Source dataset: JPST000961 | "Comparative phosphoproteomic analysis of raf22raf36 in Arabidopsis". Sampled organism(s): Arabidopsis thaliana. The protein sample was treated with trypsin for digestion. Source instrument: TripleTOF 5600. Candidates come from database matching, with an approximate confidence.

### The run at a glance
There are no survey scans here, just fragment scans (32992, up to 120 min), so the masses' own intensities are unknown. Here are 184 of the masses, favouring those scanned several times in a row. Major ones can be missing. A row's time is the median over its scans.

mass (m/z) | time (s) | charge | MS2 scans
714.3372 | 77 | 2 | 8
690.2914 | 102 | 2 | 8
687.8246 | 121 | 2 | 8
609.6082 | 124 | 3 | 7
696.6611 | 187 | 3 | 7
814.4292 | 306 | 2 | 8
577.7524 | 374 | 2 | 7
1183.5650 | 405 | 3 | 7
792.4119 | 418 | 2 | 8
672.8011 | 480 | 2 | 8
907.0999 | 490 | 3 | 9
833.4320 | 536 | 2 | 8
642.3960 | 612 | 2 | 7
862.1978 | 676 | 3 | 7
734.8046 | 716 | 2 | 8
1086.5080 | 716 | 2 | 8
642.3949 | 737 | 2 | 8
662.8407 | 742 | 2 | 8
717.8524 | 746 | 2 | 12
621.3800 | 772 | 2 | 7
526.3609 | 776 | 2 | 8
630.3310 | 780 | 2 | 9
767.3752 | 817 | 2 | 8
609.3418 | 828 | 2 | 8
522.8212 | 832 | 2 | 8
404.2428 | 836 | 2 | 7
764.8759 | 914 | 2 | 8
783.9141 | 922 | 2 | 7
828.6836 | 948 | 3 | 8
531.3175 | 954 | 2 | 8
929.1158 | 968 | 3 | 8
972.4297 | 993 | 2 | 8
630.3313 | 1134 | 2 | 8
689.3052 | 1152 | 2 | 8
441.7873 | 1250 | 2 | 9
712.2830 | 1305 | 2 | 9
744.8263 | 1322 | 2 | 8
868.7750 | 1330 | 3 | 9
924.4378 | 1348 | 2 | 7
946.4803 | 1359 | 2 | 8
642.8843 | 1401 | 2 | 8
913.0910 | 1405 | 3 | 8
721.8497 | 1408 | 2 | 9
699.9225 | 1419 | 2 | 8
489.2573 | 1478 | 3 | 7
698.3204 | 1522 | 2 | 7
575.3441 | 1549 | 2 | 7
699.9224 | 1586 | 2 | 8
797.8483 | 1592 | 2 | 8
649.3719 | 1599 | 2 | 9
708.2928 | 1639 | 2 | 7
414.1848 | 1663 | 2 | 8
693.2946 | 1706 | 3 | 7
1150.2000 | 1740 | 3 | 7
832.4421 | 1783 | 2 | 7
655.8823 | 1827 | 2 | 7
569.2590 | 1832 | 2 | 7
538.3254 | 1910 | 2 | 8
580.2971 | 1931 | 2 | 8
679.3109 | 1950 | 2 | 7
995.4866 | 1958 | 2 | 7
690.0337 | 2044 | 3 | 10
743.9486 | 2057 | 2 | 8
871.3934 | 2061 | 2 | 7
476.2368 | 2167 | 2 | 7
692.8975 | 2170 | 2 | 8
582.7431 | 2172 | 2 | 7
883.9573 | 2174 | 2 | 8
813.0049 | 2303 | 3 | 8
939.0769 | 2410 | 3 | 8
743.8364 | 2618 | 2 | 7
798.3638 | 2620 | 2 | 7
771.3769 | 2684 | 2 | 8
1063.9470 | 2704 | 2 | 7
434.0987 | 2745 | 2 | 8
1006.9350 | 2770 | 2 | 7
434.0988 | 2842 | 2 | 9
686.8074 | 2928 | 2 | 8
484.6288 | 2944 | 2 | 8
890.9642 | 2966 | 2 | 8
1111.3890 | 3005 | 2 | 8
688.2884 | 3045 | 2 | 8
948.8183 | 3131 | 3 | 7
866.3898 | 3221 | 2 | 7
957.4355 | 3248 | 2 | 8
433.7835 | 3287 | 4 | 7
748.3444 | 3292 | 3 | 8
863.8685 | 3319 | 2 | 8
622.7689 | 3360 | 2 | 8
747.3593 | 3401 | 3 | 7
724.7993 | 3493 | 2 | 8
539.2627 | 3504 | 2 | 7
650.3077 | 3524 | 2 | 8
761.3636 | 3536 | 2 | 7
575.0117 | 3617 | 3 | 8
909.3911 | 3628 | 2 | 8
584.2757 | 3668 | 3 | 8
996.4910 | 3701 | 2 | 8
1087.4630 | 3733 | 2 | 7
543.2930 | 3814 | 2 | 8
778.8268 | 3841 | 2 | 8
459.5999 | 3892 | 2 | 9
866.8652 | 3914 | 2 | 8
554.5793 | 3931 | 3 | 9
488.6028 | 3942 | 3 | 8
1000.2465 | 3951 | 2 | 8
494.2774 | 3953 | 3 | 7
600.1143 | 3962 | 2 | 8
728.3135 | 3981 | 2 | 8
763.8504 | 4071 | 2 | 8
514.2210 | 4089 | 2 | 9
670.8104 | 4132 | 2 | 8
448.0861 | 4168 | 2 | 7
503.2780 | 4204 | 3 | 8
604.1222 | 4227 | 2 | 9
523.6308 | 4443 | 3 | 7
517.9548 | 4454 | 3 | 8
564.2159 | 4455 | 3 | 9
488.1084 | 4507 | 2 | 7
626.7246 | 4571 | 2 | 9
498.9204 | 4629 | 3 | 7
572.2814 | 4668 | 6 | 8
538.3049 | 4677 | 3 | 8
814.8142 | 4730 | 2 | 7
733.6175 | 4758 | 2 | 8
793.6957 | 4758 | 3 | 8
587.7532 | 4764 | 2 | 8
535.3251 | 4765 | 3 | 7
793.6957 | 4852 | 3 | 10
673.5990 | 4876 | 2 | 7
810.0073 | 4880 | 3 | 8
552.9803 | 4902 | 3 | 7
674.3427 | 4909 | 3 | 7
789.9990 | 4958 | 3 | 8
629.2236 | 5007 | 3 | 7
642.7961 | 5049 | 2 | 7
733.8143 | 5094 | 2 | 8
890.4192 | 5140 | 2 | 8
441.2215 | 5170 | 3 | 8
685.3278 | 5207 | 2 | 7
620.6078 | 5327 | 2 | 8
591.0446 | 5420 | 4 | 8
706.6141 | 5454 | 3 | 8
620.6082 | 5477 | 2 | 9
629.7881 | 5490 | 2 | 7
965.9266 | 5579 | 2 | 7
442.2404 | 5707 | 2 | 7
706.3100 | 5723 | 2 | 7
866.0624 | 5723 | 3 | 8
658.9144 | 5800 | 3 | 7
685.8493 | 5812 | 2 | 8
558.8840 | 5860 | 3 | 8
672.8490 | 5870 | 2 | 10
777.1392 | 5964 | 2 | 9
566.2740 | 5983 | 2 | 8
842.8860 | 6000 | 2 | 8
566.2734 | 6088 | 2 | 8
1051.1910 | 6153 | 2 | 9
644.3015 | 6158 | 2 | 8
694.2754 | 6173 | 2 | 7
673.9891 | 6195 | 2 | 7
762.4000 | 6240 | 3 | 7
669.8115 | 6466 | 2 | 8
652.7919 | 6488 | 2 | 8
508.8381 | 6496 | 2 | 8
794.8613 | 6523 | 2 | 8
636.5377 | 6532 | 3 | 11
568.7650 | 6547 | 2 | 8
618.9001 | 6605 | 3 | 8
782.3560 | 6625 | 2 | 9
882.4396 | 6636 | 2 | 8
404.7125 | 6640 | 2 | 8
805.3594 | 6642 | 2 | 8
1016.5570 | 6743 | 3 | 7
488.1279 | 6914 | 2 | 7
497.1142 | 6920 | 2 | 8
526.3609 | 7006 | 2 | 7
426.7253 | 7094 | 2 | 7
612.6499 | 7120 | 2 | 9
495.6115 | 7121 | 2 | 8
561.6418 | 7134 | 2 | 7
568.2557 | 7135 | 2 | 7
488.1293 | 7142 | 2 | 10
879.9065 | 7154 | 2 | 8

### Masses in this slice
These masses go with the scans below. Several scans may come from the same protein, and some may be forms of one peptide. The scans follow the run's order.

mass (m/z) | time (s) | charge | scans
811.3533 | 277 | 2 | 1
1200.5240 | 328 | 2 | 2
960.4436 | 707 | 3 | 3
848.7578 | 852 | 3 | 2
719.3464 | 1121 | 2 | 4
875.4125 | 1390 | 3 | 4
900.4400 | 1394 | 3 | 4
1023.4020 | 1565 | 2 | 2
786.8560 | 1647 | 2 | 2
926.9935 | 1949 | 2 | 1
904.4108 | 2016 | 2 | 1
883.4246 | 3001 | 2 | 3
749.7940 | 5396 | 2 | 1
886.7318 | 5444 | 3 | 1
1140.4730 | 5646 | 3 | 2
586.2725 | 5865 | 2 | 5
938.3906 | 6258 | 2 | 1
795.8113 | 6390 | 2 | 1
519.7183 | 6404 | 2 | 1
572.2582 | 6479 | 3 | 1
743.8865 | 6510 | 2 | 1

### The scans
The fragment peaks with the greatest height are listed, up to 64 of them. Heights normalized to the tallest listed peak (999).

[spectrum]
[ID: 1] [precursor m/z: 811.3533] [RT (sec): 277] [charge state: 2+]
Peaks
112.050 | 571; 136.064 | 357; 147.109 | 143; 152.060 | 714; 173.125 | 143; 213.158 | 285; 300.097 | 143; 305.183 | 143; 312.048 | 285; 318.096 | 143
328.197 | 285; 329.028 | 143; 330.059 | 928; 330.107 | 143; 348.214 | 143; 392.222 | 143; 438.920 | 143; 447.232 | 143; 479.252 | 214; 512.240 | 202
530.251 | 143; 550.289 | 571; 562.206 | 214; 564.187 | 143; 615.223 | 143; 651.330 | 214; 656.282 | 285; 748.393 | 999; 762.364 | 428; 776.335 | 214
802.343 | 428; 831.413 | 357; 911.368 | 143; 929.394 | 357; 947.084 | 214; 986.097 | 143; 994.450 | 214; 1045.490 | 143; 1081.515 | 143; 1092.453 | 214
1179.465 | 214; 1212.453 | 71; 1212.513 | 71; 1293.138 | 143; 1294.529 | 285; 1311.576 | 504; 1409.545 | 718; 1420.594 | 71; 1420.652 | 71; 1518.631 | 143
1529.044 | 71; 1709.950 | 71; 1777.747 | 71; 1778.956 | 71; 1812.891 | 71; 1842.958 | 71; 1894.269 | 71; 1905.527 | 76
Top candidate: LVDDSYT(+79.97)PTASSSAK 99%
From: Protein transport protein SEC16A homolog (MAG5, Q9FGK9)
Explained peaks:
748.393,y8
1409.545,y13
550.289,y6
1311.576,y13-H3PO4
762.364,p-H3PO4²⁺
802.343,p-H2O²⁺
831.413,y9-H3PO4
929.394,y9
213.158,b2
656.282,y13-H3PO4²⁺
1294.529,y12
479.252,y5
651.330,y7
776.335,b7-H3PO4
1092.453,y10
512.240,b5-H2O
305.183,y3
318.096,DDS internal
392.222,y4
530.251,b5
1045.490,b10-H3PO4
1081.515,y11-H3PO4
1212.513,b11-H2O

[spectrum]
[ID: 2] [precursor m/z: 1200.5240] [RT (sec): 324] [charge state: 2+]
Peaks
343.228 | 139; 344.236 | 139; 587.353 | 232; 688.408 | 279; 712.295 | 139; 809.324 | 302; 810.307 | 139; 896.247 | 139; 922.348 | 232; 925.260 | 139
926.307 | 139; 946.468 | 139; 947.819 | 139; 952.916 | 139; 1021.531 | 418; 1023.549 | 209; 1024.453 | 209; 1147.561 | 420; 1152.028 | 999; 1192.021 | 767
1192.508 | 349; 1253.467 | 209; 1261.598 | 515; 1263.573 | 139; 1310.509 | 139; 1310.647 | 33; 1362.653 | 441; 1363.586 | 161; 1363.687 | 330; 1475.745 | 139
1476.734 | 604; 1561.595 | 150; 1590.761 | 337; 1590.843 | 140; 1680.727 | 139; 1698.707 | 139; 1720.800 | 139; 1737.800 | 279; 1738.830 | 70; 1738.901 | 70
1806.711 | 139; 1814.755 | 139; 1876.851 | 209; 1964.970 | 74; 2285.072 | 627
Top candidate: FSSSSS(+79.97)FDLTNGGSEETPFPVK 35% / FSSS(+79.97)SSFDLTNGGSEETPFPVK 15% / FSSSS(+79.97)SFDLTNGGSEETPFPVK 15% / FSS(+79.97)SSSFDLTNGGSEETPFPVK 10%
From: Eukaryotic translation initiation factor isoform 4G-2 (EIF(ISO)4G2, O82233), if the peptide is right
Explained peaks for the first candidate:
1192.021,p-NH3²⁺
1261.598,y12
1362.653,y13
1147.561,y11
1590.761,y15
688.408,y6
1737.800,y16
587.353,y5
1253.467,b11
343.228,y3
712.295,b7-H3PO4
952.916,y17²⁺
1310.509,b12
1475.745,y14
1720.800,y16-NH3

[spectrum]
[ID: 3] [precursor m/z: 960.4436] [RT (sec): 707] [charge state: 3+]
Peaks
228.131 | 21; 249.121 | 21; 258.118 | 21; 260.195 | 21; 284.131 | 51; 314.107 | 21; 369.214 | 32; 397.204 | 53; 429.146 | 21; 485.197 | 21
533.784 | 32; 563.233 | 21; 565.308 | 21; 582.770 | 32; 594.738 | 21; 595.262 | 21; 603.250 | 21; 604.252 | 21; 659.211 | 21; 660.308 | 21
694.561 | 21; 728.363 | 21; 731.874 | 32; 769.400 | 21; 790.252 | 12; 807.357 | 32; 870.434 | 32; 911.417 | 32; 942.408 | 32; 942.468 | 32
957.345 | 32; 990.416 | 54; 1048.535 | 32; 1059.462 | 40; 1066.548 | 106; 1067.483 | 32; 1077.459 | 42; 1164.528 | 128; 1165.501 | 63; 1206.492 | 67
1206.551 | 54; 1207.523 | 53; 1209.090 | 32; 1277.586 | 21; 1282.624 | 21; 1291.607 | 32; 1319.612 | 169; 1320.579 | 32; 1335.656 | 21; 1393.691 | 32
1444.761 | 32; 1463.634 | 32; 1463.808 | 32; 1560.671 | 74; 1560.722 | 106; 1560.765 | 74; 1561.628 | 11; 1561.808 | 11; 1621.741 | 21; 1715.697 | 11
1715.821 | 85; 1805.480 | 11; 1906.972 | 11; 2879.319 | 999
Top candidate: HLESFNFDSEIPADLPVTSSS(+79.97)HELK 30% / HLESFNFDSEIPADLPVTSS(+79.97)SHELK 25% / HLESFNFDSEIPADLPVTS(+79.97)SSHELK 25% / HLESFNFDSEIPADLPVT(+79.97)SSSHELK 10%
From: E3 ubiquitin-protein ligase UPL2 (UPL2, Q8H0T4) (or a close relative)
Explained peaks for the first candidate:
2879.319,p
1319.612,b11
1164.528,y10
1066.548,y10-H3PO4
1560.722,y14
1715.821,b15
1206.492,b10
990.416,b8
397.204,IPAD internal
1077.459,b9
1059.462,b9-H2O
1067.483,y9
533.784,y10-H3PO4²⁺
582.770,y10²⁺
731.874,y14-H3PO4²⁺
870.434,y8-H3PO4
260.195,y2
660.308,b11²⁺
1906.972,y18-H3PO4

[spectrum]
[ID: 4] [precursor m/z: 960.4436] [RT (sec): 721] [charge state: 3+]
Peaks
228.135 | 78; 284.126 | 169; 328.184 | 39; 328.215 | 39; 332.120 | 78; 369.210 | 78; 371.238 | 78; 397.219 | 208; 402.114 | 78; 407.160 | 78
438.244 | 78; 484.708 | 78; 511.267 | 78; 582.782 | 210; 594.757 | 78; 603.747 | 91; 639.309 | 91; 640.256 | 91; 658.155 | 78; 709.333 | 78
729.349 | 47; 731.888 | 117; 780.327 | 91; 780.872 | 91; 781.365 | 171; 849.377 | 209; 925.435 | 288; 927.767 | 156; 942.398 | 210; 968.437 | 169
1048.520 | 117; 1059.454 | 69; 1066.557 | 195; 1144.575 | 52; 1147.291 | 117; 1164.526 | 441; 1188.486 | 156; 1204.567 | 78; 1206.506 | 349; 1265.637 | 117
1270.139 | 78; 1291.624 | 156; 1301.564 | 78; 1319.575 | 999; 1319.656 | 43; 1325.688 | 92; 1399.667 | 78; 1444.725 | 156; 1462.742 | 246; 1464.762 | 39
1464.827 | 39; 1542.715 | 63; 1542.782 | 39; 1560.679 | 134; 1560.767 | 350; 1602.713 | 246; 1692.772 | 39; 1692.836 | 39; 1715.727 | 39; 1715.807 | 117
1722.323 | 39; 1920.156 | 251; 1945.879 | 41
Top candidate: HLESFNFDSEIPADLPVTSS(+79.97)SHELK 40% / HLESFNFDSEIPADLPVTSSS(+79.97)HELK 40% / HLESFNFDSEIPADLPVTS(+79.97)SSHELK 5%
From: E3 ubiquitin-protein ligase UPL2 (UPL2, Q8H0T4) (or a close relative)
Explained peaks for the first candidate:
1319.575,b11
1164.526,y10
1206.506,b10
1462.742,y14-H3PO4
1602.713,b14
1066.557,y10-H3PO4
284.126,PAD internal
927.767,p-H3PO4³⁺
1188.486,b10-H2O
731.888,y14-H3PO4²⁺
1715.807,b15
603.747,b10²⁺
639.309,y11²⁺
780.327,y6
780.872,y14²⁺
484.708,y8²⁺
594.757,b10-H2O²⁺
1301.564,b11-H2O
1059.454,b9-H2O
1542.715,y14-H2O

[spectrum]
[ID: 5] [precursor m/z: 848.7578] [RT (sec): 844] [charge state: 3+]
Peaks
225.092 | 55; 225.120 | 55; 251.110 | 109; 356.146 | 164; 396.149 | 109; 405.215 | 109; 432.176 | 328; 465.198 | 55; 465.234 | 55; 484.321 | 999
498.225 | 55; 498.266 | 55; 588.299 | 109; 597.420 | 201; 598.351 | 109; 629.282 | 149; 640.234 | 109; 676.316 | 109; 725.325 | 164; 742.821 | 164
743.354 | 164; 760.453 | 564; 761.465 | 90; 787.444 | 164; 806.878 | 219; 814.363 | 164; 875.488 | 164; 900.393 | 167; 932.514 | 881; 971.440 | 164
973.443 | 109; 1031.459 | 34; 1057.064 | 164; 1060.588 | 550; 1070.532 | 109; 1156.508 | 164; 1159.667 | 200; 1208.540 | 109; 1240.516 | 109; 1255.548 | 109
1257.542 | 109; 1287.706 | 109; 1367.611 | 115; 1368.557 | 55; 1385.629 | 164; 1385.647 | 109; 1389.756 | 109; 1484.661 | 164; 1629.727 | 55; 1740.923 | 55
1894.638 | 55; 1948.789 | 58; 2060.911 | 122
Top candidate: AGDSTPEELANATQVQGDYLPIVR 90%
From: Large ribosomal subunit protein eL13z (RPL13B, P41127)
Explained peaks:
484.321,y4
932.514,y8
1060.588,y9
432.176,b5
1159.667,y10
900.393,b9
356.146,PEE internal
875.488,y7
971.440,b10
1057.064,y19²⁺
1156.508,b12
1385.629,b14
1484.661,b15
2060.911,b20
1367.611,b14-H2O
1240.516,b13-NH3
1257.542,b13
1287.706,y11
1740.923,y16-NH3

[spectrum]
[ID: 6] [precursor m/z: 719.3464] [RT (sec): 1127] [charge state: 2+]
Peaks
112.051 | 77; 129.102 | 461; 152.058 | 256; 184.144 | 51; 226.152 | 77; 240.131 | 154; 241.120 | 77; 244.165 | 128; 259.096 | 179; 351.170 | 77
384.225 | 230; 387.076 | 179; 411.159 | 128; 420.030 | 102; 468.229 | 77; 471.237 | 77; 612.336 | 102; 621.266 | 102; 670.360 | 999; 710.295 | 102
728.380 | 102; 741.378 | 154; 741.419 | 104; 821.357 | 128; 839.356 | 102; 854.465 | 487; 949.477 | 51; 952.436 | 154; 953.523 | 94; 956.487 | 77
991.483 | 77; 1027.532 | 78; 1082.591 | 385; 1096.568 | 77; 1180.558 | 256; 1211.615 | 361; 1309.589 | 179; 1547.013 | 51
Top candidate: KEEVIEEVAS(+79.97)PK 99%
From: H/ACA ribonucleoprotein complex subunit 4 (CBF5, Q9LD90)
Explained peaks:
670.360,p-H3PO4²⁺
854.465,y8-H3PO4
129.102,y1-H2O
1082.591,y10-H3PO4
1211.615,y11-H3PO4
1180.558,y10
384.225,y4-H3PO4
1309.589,y11
240.131,b2-H2O
741.378,y7-H3PO4
952.436,y8
244.165,y2
411.159,y3
821.357,y7-H2O
612.336,y6-H3PO4
728.380,b6
839.356,y7
953.523,y9-H3PO4
1027.532,b9
241.120,b2-NH3
956.487,b8
1096.568,b10-H3PO4

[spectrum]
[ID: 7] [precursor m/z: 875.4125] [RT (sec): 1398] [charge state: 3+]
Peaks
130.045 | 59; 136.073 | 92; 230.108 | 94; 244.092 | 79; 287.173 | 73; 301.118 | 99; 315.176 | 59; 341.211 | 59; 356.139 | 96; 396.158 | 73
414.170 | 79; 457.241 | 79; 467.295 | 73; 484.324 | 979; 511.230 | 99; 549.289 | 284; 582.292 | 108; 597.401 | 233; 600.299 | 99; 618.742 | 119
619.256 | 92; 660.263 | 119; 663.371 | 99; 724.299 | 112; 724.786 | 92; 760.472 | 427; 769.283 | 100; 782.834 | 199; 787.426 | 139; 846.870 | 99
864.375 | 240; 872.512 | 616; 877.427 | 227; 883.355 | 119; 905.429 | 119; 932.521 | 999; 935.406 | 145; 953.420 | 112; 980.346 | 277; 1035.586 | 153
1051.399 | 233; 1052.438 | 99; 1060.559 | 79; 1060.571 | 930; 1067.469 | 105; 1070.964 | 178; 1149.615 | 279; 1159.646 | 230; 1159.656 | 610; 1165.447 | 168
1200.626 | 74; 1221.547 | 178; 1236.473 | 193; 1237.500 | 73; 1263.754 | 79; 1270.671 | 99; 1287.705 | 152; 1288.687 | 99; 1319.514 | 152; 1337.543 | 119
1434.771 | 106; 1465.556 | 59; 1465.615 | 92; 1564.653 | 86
Relative to scan 5, this peptide measures about 79.96 Da heavier. Shared peaks include scan 5's y4, y8, y9, y10 and y11. Shifted by that mass: that scan's b9 to 980.346, b10 to 1051.399, b12 to 1236.473, b15 to 1564.653.
Top candidate: AGDST(+79.97)PEELANATQVQGDYLPIVR 65% / AGDS(+79.97)TPEELANATQVQGDYLPIVR 30%
From: Large ribosomal subunit protein eL13z (RPL13B, P41127)
Explained peaks for the first candidate:
932.521,y8
484.324,y4
1060.571,y9
760.472,y6
980.346,b9
597.401,y5
1051.399,b10
1159.646,y10
1236.473,b12
1165.447,b11
1287.705,y11
1319.514,b13-H2O
787.426,y14²⁺
1337.543,b13
953.420,b10-H3PO4
1067.469,b11-H3PO4
1270.671,y11-NH3
136.073,Imm-Y
1564.653,b15
244.092,b3
457.241,TQVQ internal
467.295,y4-NH3

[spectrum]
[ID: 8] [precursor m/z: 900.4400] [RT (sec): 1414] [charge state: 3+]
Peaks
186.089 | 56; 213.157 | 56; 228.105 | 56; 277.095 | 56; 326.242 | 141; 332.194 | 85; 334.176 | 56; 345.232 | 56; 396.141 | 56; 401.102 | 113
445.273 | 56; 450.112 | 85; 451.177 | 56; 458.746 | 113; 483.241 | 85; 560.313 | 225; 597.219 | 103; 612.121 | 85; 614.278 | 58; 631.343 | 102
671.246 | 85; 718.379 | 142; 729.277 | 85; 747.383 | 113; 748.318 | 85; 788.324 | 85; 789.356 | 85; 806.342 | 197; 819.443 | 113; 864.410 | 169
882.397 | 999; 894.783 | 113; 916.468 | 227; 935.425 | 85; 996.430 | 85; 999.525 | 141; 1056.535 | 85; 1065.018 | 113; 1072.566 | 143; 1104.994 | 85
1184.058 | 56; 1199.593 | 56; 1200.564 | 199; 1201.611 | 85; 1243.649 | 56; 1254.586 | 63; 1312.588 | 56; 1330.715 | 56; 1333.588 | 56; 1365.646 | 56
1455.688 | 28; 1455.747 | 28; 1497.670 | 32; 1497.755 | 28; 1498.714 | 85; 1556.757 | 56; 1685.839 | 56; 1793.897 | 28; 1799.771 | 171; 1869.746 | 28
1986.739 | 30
Top candidate: LVLFGGATALEGNSGGTGT(+79.97)PTSAGSAGIR 98%
From: Serine/threonine-protein phosphatase BSL2 (BSL2, Q9SJF0)
Explained peaks:
916.468,y10
560.313,y6
718.379,y8
326.242,b3
999.525,y11-H3PO4
458.746,y10²⁺
819.443,y9
1065.018,y25-H3PO4²⁺
631.343,y7
935.425,y20²⁺
1056.535,y12-H3PO4
1104.994,y25-H2O²⁺
213.157,b2
1243.649,b13
1312.588,y14
1330.715,b14
1685.839,b19-H3PO4

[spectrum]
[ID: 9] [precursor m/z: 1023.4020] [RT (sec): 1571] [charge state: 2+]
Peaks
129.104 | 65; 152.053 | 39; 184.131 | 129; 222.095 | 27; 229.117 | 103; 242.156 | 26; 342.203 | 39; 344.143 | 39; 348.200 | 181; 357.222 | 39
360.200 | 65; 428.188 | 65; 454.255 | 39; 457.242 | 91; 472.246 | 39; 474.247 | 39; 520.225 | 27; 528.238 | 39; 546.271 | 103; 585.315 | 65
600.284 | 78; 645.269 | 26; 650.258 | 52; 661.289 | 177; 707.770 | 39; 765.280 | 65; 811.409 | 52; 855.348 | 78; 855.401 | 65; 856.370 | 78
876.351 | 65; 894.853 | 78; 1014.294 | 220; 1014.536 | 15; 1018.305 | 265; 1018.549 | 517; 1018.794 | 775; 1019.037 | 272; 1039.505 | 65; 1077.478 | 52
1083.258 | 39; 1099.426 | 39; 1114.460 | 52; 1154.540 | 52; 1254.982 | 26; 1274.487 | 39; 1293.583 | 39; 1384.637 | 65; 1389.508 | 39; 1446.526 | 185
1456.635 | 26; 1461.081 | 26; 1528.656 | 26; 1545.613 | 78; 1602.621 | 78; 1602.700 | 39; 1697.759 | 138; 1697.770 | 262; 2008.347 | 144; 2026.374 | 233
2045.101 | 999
Top candidate: GAEWGVGDC(+57.02)STTGM(+15.99)TDEEK 90%
From: Uncharacterized protein (At2g03420, A0A654ET57)
Explained peaks:
1446.526,y13
600.284,b6
894.853,y16²⁺
1545.613,y14
1602.621,y15
1114.460,y10
1274.487,y11
1389.508,y12
520.225,y4

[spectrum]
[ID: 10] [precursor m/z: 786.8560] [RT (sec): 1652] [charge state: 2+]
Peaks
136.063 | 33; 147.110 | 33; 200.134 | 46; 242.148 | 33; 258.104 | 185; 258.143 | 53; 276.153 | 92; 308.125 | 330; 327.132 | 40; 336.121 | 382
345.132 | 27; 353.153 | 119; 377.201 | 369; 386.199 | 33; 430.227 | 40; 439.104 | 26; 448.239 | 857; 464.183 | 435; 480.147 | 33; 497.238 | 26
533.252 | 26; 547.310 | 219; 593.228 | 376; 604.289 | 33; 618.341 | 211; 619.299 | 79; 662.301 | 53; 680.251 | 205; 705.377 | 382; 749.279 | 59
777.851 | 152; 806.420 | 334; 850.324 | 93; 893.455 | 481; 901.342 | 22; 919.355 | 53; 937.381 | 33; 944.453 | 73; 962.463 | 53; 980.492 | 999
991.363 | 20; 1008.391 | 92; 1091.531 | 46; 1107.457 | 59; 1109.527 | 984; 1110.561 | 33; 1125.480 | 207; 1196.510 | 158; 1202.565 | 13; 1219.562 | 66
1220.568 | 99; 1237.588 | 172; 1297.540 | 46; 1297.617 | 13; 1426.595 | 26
Top candidate: C(+47.98)ALQESSTSAVATEK 85%
From: DUF2996 family protein (NDHV, A8MR59)
Explained peaks:
980.492,y10
1109.527,y11
448.239,y4
893.455,y9
464.183,b4
705.377,y7
336.121,b3
593.228,b5
377.201,y3
806.420,y8
308.125,a3
547.310,y5
618.341,y6
1125.480,b11
680.251,b6
1237.588,y12
1196.510,b12
777.851,p-H2O²⁺
1220.568,y12-NH3
850.324,b8-H2O
276.153,y2
1008.391,b10-H2O
619.299,y12²⁺
1219.562,y12-H2O
749.279,b7-H2O
1107.457,b11-H2O
258.143,y2-H2O
962.463,y10-H2O
1091.531,y11-H2O
1297.540,b13
430.227,y4-H2O
147.110,y1
242.148,LQ internal
1426.595,b14

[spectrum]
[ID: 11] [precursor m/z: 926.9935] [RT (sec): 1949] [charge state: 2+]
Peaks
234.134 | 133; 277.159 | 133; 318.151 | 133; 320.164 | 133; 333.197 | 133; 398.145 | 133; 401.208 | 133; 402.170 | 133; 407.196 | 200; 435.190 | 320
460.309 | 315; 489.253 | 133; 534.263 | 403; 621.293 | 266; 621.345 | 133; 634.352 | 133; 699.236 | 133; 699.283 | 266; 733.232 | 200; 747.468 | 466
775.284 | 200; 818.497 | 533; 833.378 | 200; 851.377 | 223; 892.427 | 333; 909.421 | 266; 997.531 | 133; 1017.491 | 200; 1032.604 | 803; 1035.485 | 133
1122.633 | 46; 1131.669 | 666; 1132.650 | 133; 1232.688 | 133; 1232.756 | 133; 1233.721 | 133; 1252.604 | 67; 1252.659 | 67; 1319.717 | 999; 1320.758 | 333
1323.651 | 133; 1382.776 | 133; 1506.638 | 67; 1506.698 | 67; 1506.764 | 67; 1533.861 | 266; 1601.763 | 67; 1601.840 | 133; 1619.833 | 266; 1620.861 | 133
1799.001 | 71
Top candidate: GYVDVSTVDVASSILISK 90%
From: Glyoxylate/succinic semialdehyde reductase 2, chloroplastic (GLYR2, F4I907)
Explained peaks:
1319.717,y13
1032.604,y10
1131.669,y11
818.497,y8
747.468,y7
534.263,b5
435.190,b4
460.309,y4
621.293,b6
1533.861,y15
1619.833,b16
407.196,a4
1017.491,b10-H2O
320.164,b3
401.208,VDVS internal
1035.485,b10
1232.688,y12
1601.840,b16-H2O
1506.764,b15

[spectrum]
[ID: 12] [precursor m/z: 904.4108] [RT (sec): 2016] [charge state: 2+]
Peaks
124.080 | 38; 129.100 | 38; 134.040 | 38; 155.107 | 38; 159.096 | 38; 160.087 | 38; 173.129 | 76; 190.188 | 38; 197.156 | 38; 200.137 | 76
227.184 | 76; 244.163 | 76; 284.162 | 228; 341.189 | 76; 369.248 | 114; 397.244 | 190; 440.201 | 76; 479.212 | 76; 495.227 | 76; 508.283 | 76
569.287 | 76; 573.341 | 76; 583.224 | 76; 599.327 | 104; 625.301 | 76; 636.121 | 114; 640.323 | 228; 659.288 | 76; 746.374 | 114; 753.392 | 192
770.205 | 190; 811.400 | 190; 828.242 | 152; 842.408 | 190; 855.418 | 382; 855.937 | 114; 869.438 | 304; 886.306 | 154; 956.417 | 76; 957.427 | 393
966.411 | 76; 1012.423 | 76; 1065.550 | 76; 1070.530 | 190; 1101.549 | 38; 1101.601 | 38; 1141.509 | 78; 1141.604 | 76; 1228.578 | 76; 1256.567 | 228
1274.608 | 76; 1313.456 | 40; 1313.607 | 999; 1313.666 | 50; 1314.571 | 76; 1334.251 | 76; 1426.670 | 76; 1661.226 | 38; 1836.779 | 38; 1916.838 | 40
Top candidate: T(+79.97)VTIGDAIDGGEFSFAK 90% / TVT(+79.97)IGDAIDGGEFSFAK 10%
From: Tetratricopeptide repeat (TPR)-like superfamily protein (AN1_LOCUS497, A0A654E862)
Explained peaks for the first candidate:
1313.607,y13
957.427,y9
855.418,p-H3PO4²⁺
284.162,b3-H3PO4
640.323,b7-H3PO4
1256.567,y12
397.244,b4-H3PO4
842.408,y8
1070.530,y10
599.327,y5
479.212,y9²⁺
495.227,b4
569.287,b6-H3PO4
966.411,b9
1426.670,y14

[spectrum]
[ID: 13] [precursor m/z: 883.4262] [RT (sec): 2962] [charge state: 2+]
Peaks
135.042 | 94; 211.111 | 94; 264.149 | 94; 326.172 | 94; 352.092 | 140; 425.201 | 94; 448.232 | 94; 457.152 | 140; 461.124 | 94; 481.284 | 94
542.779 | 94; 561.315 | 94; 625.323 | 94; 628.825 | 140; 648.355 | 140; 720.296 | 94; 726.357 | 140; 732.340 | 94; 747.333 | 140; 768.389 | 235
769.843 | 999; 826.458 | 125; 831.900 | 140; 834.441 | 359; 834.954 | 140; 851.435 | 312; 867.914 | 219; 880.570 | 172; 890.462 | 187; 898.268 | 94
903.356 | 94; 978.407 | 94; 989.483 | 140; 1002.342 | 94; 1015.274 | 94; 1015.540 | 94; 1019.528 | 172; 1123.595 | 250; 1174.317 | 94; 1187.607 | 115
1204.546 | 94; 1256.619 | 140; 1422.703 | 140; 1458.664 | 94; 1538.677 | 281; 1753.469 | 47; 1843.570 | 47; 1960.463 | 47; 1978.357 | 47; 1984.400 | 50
Top candidate: VKPSS(+79.97)PAELESLM(+15.99)GPK 80% / VKPS(+79.97)SPAELESLM(+15.99)GPK 10%
From: Glycine cleavage system H protein 1, mitochondrial (GDH1, P25855)
Explained peaks for the first candidate:
769.843,y14²⁺
834.441,p-H3PO4²⁺
1538.677,y14
1123.595,y11-CH4SO
890.462,y8
352.092,PSS(+79.97) internal
628.825,y12-H3PO4²⁺
747.333,b7
989.483,b9
1256.619,y12-H3PO4
1187.607,y11
481.284,b5-H3PO4
561.315,y5

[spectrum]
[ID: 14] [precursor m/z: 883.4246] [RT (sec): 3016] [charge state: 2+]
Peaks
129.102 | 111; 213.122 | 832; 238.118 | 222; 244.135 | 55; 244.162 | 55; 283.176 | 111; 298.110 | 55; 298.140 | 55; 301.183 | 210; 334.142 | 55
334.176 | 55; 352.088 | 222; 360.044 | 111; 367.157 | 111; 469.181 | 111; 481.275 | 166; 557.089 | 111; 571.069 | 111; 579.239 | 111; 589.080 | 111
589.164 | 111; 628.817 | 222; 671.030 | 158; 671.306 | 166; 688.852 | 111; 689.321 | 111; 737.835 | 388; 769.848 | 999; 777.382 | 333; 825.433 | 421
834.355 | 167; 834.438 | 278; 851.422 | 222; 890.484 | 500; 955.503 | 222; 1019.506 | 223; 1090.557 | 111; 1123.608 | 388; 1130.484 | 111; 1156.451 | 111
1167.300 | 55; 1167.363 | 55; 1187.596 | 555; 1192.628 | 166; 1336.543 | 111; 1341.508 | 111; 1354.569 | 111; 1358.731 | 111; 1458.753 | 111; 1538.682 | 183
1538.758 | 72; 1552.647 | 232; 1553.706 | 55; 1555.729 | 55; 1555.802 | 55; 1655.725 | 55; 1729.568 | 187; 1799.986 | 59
Top candidate: VKPSS(+79.97)PAELESLM(+15.99)GPK 95%
From: Glycine cleavage system H protein 1, mitochondrial (GDH1, P25855)
Explained peaks:
769.848,y14²⁺
1187.596,y11
777.382,y7
834.438,p-H3PO4²⁺
1019.506,y9
955.503,y9-CH4SO
352.088,PSS(+79.97) internal
628.817,y12-H3PO4²⁺
851.422,p-CH4SO²⁺
301.183,y3
1538.682,y14
481.275,b5-H3PO4
129.102,y1-H2O
283.176,y3-H2O
1090.557,y10
244.162,y2
298.140,PAE internal

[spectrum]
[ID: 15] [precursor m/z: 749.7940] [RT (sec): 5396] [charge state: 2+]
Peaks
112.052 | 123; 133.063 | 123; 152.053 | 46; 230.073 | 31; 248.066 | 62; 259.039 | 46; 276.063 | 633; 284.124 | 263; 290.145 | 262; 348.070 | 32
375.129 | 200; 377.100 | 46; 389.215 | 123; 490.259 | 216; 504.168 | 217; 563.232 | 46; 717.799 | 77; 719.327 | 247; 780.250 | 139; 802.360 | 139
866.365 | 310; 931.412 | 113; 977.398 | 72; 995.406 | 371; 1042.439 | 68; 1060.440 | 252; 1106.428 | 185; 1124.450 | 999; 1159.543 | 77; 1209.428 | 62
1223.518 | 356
Top candidate: DC(+57.02)VEEM(+15.99)NDTVDR 99%
From: Ripening-related protein-like (Q8L8T0)
Explained peaks:
1124.450,y9
276.063,b2
995.406,y8
1223.518,y10
866.365,y7
290.145,y2
719.327,y6
504.168,b4
490.259,y4
375.129,b3
1106.428,y9-H2O
780.250,b6
802.360,y7-CH4SO
389.215,y3
931.412,y8-CH4SO
977.398,y8-H2O
248.066,a2
1209.428,b10

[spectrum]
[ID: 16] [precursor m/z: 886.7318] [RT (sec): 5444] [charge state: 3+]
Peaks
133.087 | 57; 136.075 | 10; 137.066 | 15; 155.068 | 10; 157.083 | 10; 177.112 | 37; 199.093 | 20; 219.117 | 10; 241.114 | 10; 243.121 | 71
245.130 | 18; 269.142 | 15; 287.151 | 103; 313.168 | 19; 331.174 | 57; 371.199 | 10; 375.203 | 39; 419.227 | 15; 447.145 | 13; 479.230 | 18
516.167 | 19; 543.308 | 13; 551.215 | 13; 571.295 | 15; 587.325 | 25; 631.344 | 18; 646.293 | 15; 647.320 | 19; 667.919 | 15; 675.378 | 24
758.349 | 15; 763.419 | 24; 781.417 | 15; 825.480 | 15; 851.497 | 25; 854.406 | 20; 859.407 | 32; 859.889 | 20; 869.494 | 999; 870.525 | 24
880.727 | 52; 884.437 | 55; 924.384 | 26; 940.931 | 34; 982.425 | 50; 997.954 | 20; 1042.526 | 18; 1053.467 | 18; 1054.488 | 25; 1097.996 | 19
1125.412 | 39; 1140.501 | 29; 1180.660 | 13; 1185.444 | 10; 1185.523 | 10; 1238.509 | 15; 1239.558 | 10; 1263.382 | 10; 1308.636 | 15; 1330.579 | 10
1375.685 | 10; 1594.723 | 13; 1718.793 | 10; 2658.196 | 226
Top candidate: QSM(+15.99)TSLNYPFYAVSAPAS(+79.97)PTHHR 70% / QSM(+15.99)TSLNYPFYAVSAPASPT(+79.97)HHR 20%
From: Protein BRASSINAZOLE-RESISTANT 2 (BZR2, Q9LN63)
Explained peaks for the first candidate:
2658.196,p
884.437,y8-H3PO4
880.727,p-H2O³⁺
982.425,y8
940.931,y16²⁺
859.407,y15²⁺
1140.501,y10
924.384,b8-NH3
1054.488,y18²⁺
997.954,y17²⁺
1097.996,y19²⁺
1042.526,y10-H3PO4
1053.467,y9
571.295,y11-H3PO4²⁺
646.293,b6-H2O
551.215,b5
136.075,Imm-Y
1185.523,b10
1239.558,y11
1330.579,b11-H2O
1375.685,y13-H3PO4

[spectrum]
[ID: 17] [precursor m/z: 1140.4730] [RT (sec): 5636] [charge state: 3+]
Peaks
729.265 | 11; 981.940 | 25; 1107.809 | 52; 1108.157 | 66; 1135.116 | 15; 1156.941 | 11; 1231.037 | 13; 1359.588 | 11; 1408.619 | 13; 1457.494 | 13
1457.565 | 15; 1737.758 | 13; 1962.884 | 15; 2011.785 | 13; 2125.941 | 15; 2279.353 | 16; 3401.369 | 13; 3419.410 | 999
Top candidate: YGGDAGDRS(+79.97)PTHYPQAEEGEDEDEVNNLFK 55%
From: Protein IWS1 homolog 1 (IWS1, F4ICK8), if the peptide is right
Explained peaks:
3419.410,p
1107.809,p-H3PO4³⁺
981.940,y17²⁺
1457.565,b13
1962.884,y17
2125.941,y18
1408.619,y12
1737.758,y15
1231.037,y21²⁺
2011.785,b18
1359.588,b13-H3PO4
729.265,b13²⁺
1156.941,b21²⁺

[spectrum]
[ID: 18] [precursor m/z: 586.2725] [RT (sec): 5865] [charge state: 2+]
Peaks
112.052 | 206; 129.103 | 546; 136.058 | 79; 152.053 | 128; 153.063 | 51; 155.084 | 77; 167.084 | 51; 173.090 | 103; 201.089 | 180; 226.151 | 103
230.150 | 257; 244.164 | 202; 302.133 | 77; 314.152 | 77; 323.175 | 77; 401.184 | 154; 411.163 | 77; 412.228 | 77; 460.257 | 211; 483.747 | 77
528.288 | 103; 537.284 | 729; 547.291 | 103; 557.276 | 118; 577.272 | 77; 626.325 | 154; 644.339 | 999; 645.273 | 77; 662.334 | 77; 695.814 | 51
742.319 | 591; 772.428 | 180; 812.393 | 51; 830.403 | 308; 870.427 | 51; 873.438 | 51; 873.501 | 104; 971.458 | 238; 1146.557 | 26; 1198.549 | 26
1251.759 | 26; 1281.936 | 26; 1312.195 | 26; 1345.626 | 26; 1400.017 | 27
Top candidate: AETKPSFS(+79.97)PK 99%
From: TPR repeat-containing thioredoxin TDX (TDX, Q8VWG7)
Explained peaks:
644.339,y6-H3PO4
537.284,p-H3PO4²⁺
742.319,y6
129.103,y1-H2O
830.403,b8-H3PO4
230.150,TK internal
971.458,y8
460.257,y4-H3PO4
244.164,y2
201.089,b2
772.428,y7-H3PO4
173.090,a2
547.291,y5-H3PO4
302.133,b3
411.163,y3
577.272,p-H2O²⁺
645.273,y5
870.427,y7

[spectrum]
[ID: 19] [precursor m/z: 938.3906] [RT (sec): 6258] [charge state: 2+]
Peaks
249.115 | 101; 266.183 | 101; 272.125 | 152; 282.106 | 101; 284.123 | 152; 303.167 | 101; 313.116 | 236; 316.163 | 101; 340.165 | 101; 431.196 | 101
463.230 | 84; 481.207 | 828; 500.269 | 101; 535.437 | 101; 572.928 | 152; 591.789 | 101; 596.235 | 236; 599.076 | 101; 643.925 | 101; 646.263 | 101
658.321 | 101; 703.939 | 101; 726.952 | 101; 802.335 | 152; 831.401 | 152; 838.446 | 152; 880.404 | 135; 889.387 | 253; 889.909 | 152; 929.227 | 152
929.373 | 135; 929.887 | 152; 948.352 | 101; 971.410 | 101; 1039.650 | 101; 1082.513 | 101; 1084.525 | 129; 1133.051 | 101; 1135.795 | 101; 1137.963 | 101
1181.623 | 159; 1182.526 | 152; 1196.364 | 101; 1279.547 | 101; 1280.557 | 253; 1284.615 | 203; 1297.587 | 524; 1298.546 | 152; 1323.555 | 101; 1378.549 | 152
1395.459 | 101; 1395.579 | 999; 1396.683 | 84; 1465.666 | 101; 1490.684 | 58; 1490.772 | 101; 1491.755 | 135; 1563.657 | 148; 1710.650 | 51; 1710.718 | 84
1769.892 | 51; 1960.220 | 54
Top candidate: RNS(+79.97)NHLDSYLDPAFM(+15.99) 55% / RNSNHLDS(+79.97)YLDPAFM(+15.99) 5%
From: Appr-1-p processing enzyme family protein (At1g69340, Q94JV1), if the peptide is right
Explained peaks for the first candidate:
1395.579,b11
481.207,y4
1297.587,b11-H3PO4
889.387,p-H3PO4²⁺
1280.557,b10
313.116,y2
596.235,y5
284.123,DPA internal
802.335,b6
929.887,p-NH3²⁺
1378.549,b11-NH3
1563.657,b13
929.373,p-H2O²⁺
316.163,PAF internal
591.789,b10-H3PO4²⁺
1465.666,b13-H3PO4
1710.718,b14

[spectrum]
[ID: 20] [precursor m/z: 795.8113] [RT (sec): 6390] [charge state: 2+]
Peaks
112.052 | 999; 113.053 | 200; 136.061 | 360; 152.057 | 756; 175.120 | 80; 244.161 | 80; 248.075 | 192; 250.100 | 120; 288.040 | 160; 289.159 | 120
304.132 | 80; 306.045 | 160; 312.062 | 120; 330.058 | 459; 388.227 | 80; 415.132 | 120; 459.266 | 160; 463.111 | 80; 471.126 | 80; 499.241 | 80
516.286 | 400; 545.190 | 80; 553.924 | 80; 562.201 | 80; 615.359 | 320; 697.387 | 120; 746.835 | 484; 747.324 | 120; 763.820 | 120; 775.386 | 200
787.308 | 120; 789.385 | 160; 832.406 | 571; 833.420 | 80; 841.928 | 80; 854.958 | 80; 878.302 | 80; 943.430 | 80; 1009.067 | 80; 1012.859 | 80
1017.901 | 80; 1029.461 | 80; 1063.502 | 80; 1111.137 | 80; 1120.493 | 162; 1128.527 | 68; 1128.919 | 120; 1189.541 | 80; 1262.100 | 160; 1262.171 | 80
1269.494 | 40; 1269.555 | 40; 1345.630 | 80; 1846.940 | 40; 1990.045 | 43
Top candidate: VGM(+15.99)S(+79.97)C(+57.02)QGC(+57.02)VGAVNR 99%
From: Copper transport protein CCH (CCH, O82089)
Explained peaks:
832.406,y8
516.286,y5
615.359,y6
775.386,y7
1120.493,y10
459.266,y4
289.159,y2
175.120,y1
304.132,b3
388.227,y3
471.126,b4
943.430,y9-NH3

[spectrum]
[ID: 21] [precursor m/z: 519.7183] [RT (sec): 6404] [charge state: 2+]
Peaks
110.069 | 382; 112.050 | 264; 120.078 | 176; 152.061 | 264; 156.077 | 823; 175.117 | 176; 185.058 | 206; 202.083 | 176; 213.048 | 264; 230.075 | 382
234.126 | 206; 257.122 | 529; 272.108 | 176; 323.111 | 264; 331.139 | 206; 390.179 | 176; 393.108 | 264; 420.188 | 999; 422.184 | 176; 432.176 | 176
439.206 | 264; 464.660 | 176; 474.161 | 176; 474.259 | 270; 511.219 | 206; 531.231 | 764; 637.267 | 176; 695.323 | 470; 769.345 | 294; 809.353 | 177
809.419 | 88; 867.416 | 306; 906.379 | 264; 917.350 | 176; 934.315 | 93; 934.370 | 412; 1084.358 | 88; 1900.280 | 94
Top candidate: NDNFQYTH 99%
From: Oxysterol-binding protein-related protein 3C (ORP3C, Q93Y40)
Explained peaks:
420.188,y3
156.077,y1
257.122,y2
695.323,y5
110.069,Imm-H
230.075,b2
213.048,b2-NH3
906.379,y7-H2O
809.353,y6
120.078,Imm-F
202.083,a2
390.179,NFQ internal
474.161,b4-NH3

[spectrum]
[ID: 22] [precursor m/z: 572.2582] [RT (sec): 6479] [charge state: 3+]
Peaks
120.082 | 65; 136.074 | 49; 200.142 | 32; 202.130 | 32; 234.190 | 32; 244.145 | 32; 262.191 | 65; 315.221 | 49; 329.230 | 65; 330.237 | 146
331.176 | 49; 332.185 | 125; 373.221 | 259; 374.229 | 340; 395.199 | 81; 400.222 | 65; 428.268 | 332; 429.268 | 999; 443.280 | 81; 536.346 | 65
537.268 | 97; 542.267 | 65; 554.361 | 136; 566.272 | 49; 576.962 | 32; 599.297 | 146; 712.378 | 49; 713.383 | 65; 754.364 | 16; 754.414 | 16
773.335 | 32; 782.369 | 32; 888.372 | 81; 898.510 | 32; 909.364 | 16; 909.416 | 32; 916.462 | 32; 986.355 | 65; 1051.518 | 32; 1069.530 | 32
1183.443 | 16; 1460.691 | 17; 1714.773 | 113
Top candidate: QGS(+79.97)VGHELDLGFGYR 90%
From: Chorismate synthase (CBE1, Q56YR0)
Explained peaks:
599.297,y5
395.199,y3
888.372,b8
120.082,Imm-F
542.267,y4
986.355,b9-NH3
136.074,Imm-Y
712.378,y6
1051.518,y9-H2O
1069.530,y9

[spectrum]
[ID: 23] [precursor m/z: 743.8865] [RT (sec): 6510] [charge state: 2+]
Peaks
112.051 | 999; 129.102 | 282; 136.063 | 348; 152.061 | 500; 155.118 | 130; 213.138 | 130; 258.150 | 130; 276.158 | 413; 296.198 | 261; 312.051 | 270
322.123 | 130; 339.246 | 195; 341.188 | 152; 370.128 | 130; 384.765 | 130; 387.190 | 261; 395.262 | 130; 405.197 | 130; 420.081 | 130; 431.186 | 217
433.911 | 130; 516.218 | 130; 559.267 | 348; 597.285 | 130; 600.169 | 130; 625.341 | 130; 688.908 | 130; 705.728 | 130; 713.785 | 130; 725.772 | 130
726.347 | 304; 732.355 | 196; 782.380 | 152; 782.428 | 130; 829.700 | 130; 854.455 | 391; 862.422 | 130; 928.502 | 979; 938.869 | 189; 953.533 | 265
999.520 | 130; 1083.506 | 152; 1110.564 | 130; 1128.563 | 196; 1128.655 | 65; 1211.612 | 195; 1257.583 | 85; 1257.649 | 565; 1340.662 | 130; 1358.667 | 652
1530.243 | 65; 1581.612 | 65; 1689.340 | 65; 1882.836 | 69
Top candidate: KTEEAPVVVEEEK 99%
From: Cytosolic calcium-binding protein 1 (CCaP1, Q9SXE9)
Explained peaks:
928.502,y8
1358.667,y12
276.158,y2
854.455,b8
559.267,b5
129.102,y1-H2O
953.533,b9
296.198,PVV internal
387.190,y3-H2O
1128.563,y10
1211.612,b11
341.188,b3-H2O
258.150,y2-H2O
395.262,PVVV internal
405.197,y3
999.520,y9
1110.564,y10-H2O
1340.662,b12

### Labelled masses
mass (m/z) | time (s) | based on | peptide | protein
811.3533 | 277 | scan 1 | LVDDSYT(+79.97)PTASSSAK | MAG5
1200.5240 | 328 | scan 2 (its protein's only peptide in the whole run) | FSSSSS(+79.97)FDLTNGGSEETPFPVK (only a guess) | EIF(ISO)4G2, if the peptide is right (rests on one peptide)
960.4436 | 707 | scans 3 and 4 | HLESFNFDSEIPADLPVTSS(+79.97)SHELK (site uncertain) | UPL2 (or a close relative)
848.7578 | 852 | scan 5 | AGDSTPEELANATQVQGDYLPIVR | RPL13B
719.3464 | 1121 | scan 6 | KEEVIEEVAS(+79.97)PK | CBF5
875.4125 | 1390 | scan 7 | AGDST(+79.97)PEELANATQVQGDYLPIVR (site uncertain) | RPL13B
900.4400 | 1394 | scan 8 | LVLFGGATALEGNSGGTGT(+79.97)PTSAGSAGIR | BSL2
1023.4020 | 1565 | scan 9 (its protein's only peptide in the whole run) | GAEWGVGDC(+57.02)STTGM(+15.99)TDEEK | Uncharacterized protein (A0A654ET57) (rests on one peptide)
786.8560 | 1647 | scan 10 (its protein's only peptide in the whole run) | C(+47.98)ALQESSTSAVATEK | NDHV (rests on one peptide)
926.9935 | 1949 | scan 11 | GYVDVSTVDVASSILISK | GLYR2
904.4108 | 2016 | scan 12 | T(+79.97)VTIGDAIDGGEFSFAK (site uncertain) | Tetratricopeptide repeat (TPR)-like superfamily protein (A0A654E862)
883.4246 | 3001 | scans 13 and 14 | VKPSS(+79.97)PAELESLM(+15.99)GPK | GDH1
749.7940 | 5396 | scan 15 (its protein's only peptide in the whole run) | DC(+57.02)VEEM(+15.99)NDTVDR | Ripening-related protein-like (Q8L8T0) (rests on one peptide)
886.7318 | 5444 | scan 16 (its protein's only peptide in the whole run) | QSM(+15.99)TSLNYPFYAVSAPAS(+79.97)PTHHR (site uncertain) | BZR2 (rests on one peptide)
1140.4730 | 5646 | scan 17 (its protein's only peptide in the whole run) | YGGDAGDRS(+79.97)PTHYPQAEEGEDEDEVNNLFK (uncertain) | IWS1, if the peptide is right (rests on one peptide)
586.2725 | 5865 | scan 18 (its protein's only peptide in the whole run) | AETKPSFS(+79.97)PK | TDX (rests on one peptide)
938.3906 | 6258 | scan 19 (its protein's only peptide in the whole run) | RNS(+79.97)NHLDSYLDPAFM(+15.99) (uncertain) | Appr-1-p processing enzyme family protein (Q94JV1), if the peptide is right (rests on one peptide)
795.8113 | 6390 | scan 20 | VGM(+15.99)S(+79.97)C(+57.02)QGC(+57.02)VGAVNR | CCH
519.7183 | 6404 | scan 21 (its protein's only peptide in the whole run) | NDNFQYTH | ORP3C (rests on one peptide)
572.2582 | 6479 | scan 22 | QGS(+79.97)VGHELDLGFGYR | CBE1
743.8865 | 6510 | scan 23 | KTEEAPVVVEEEK | CCaP1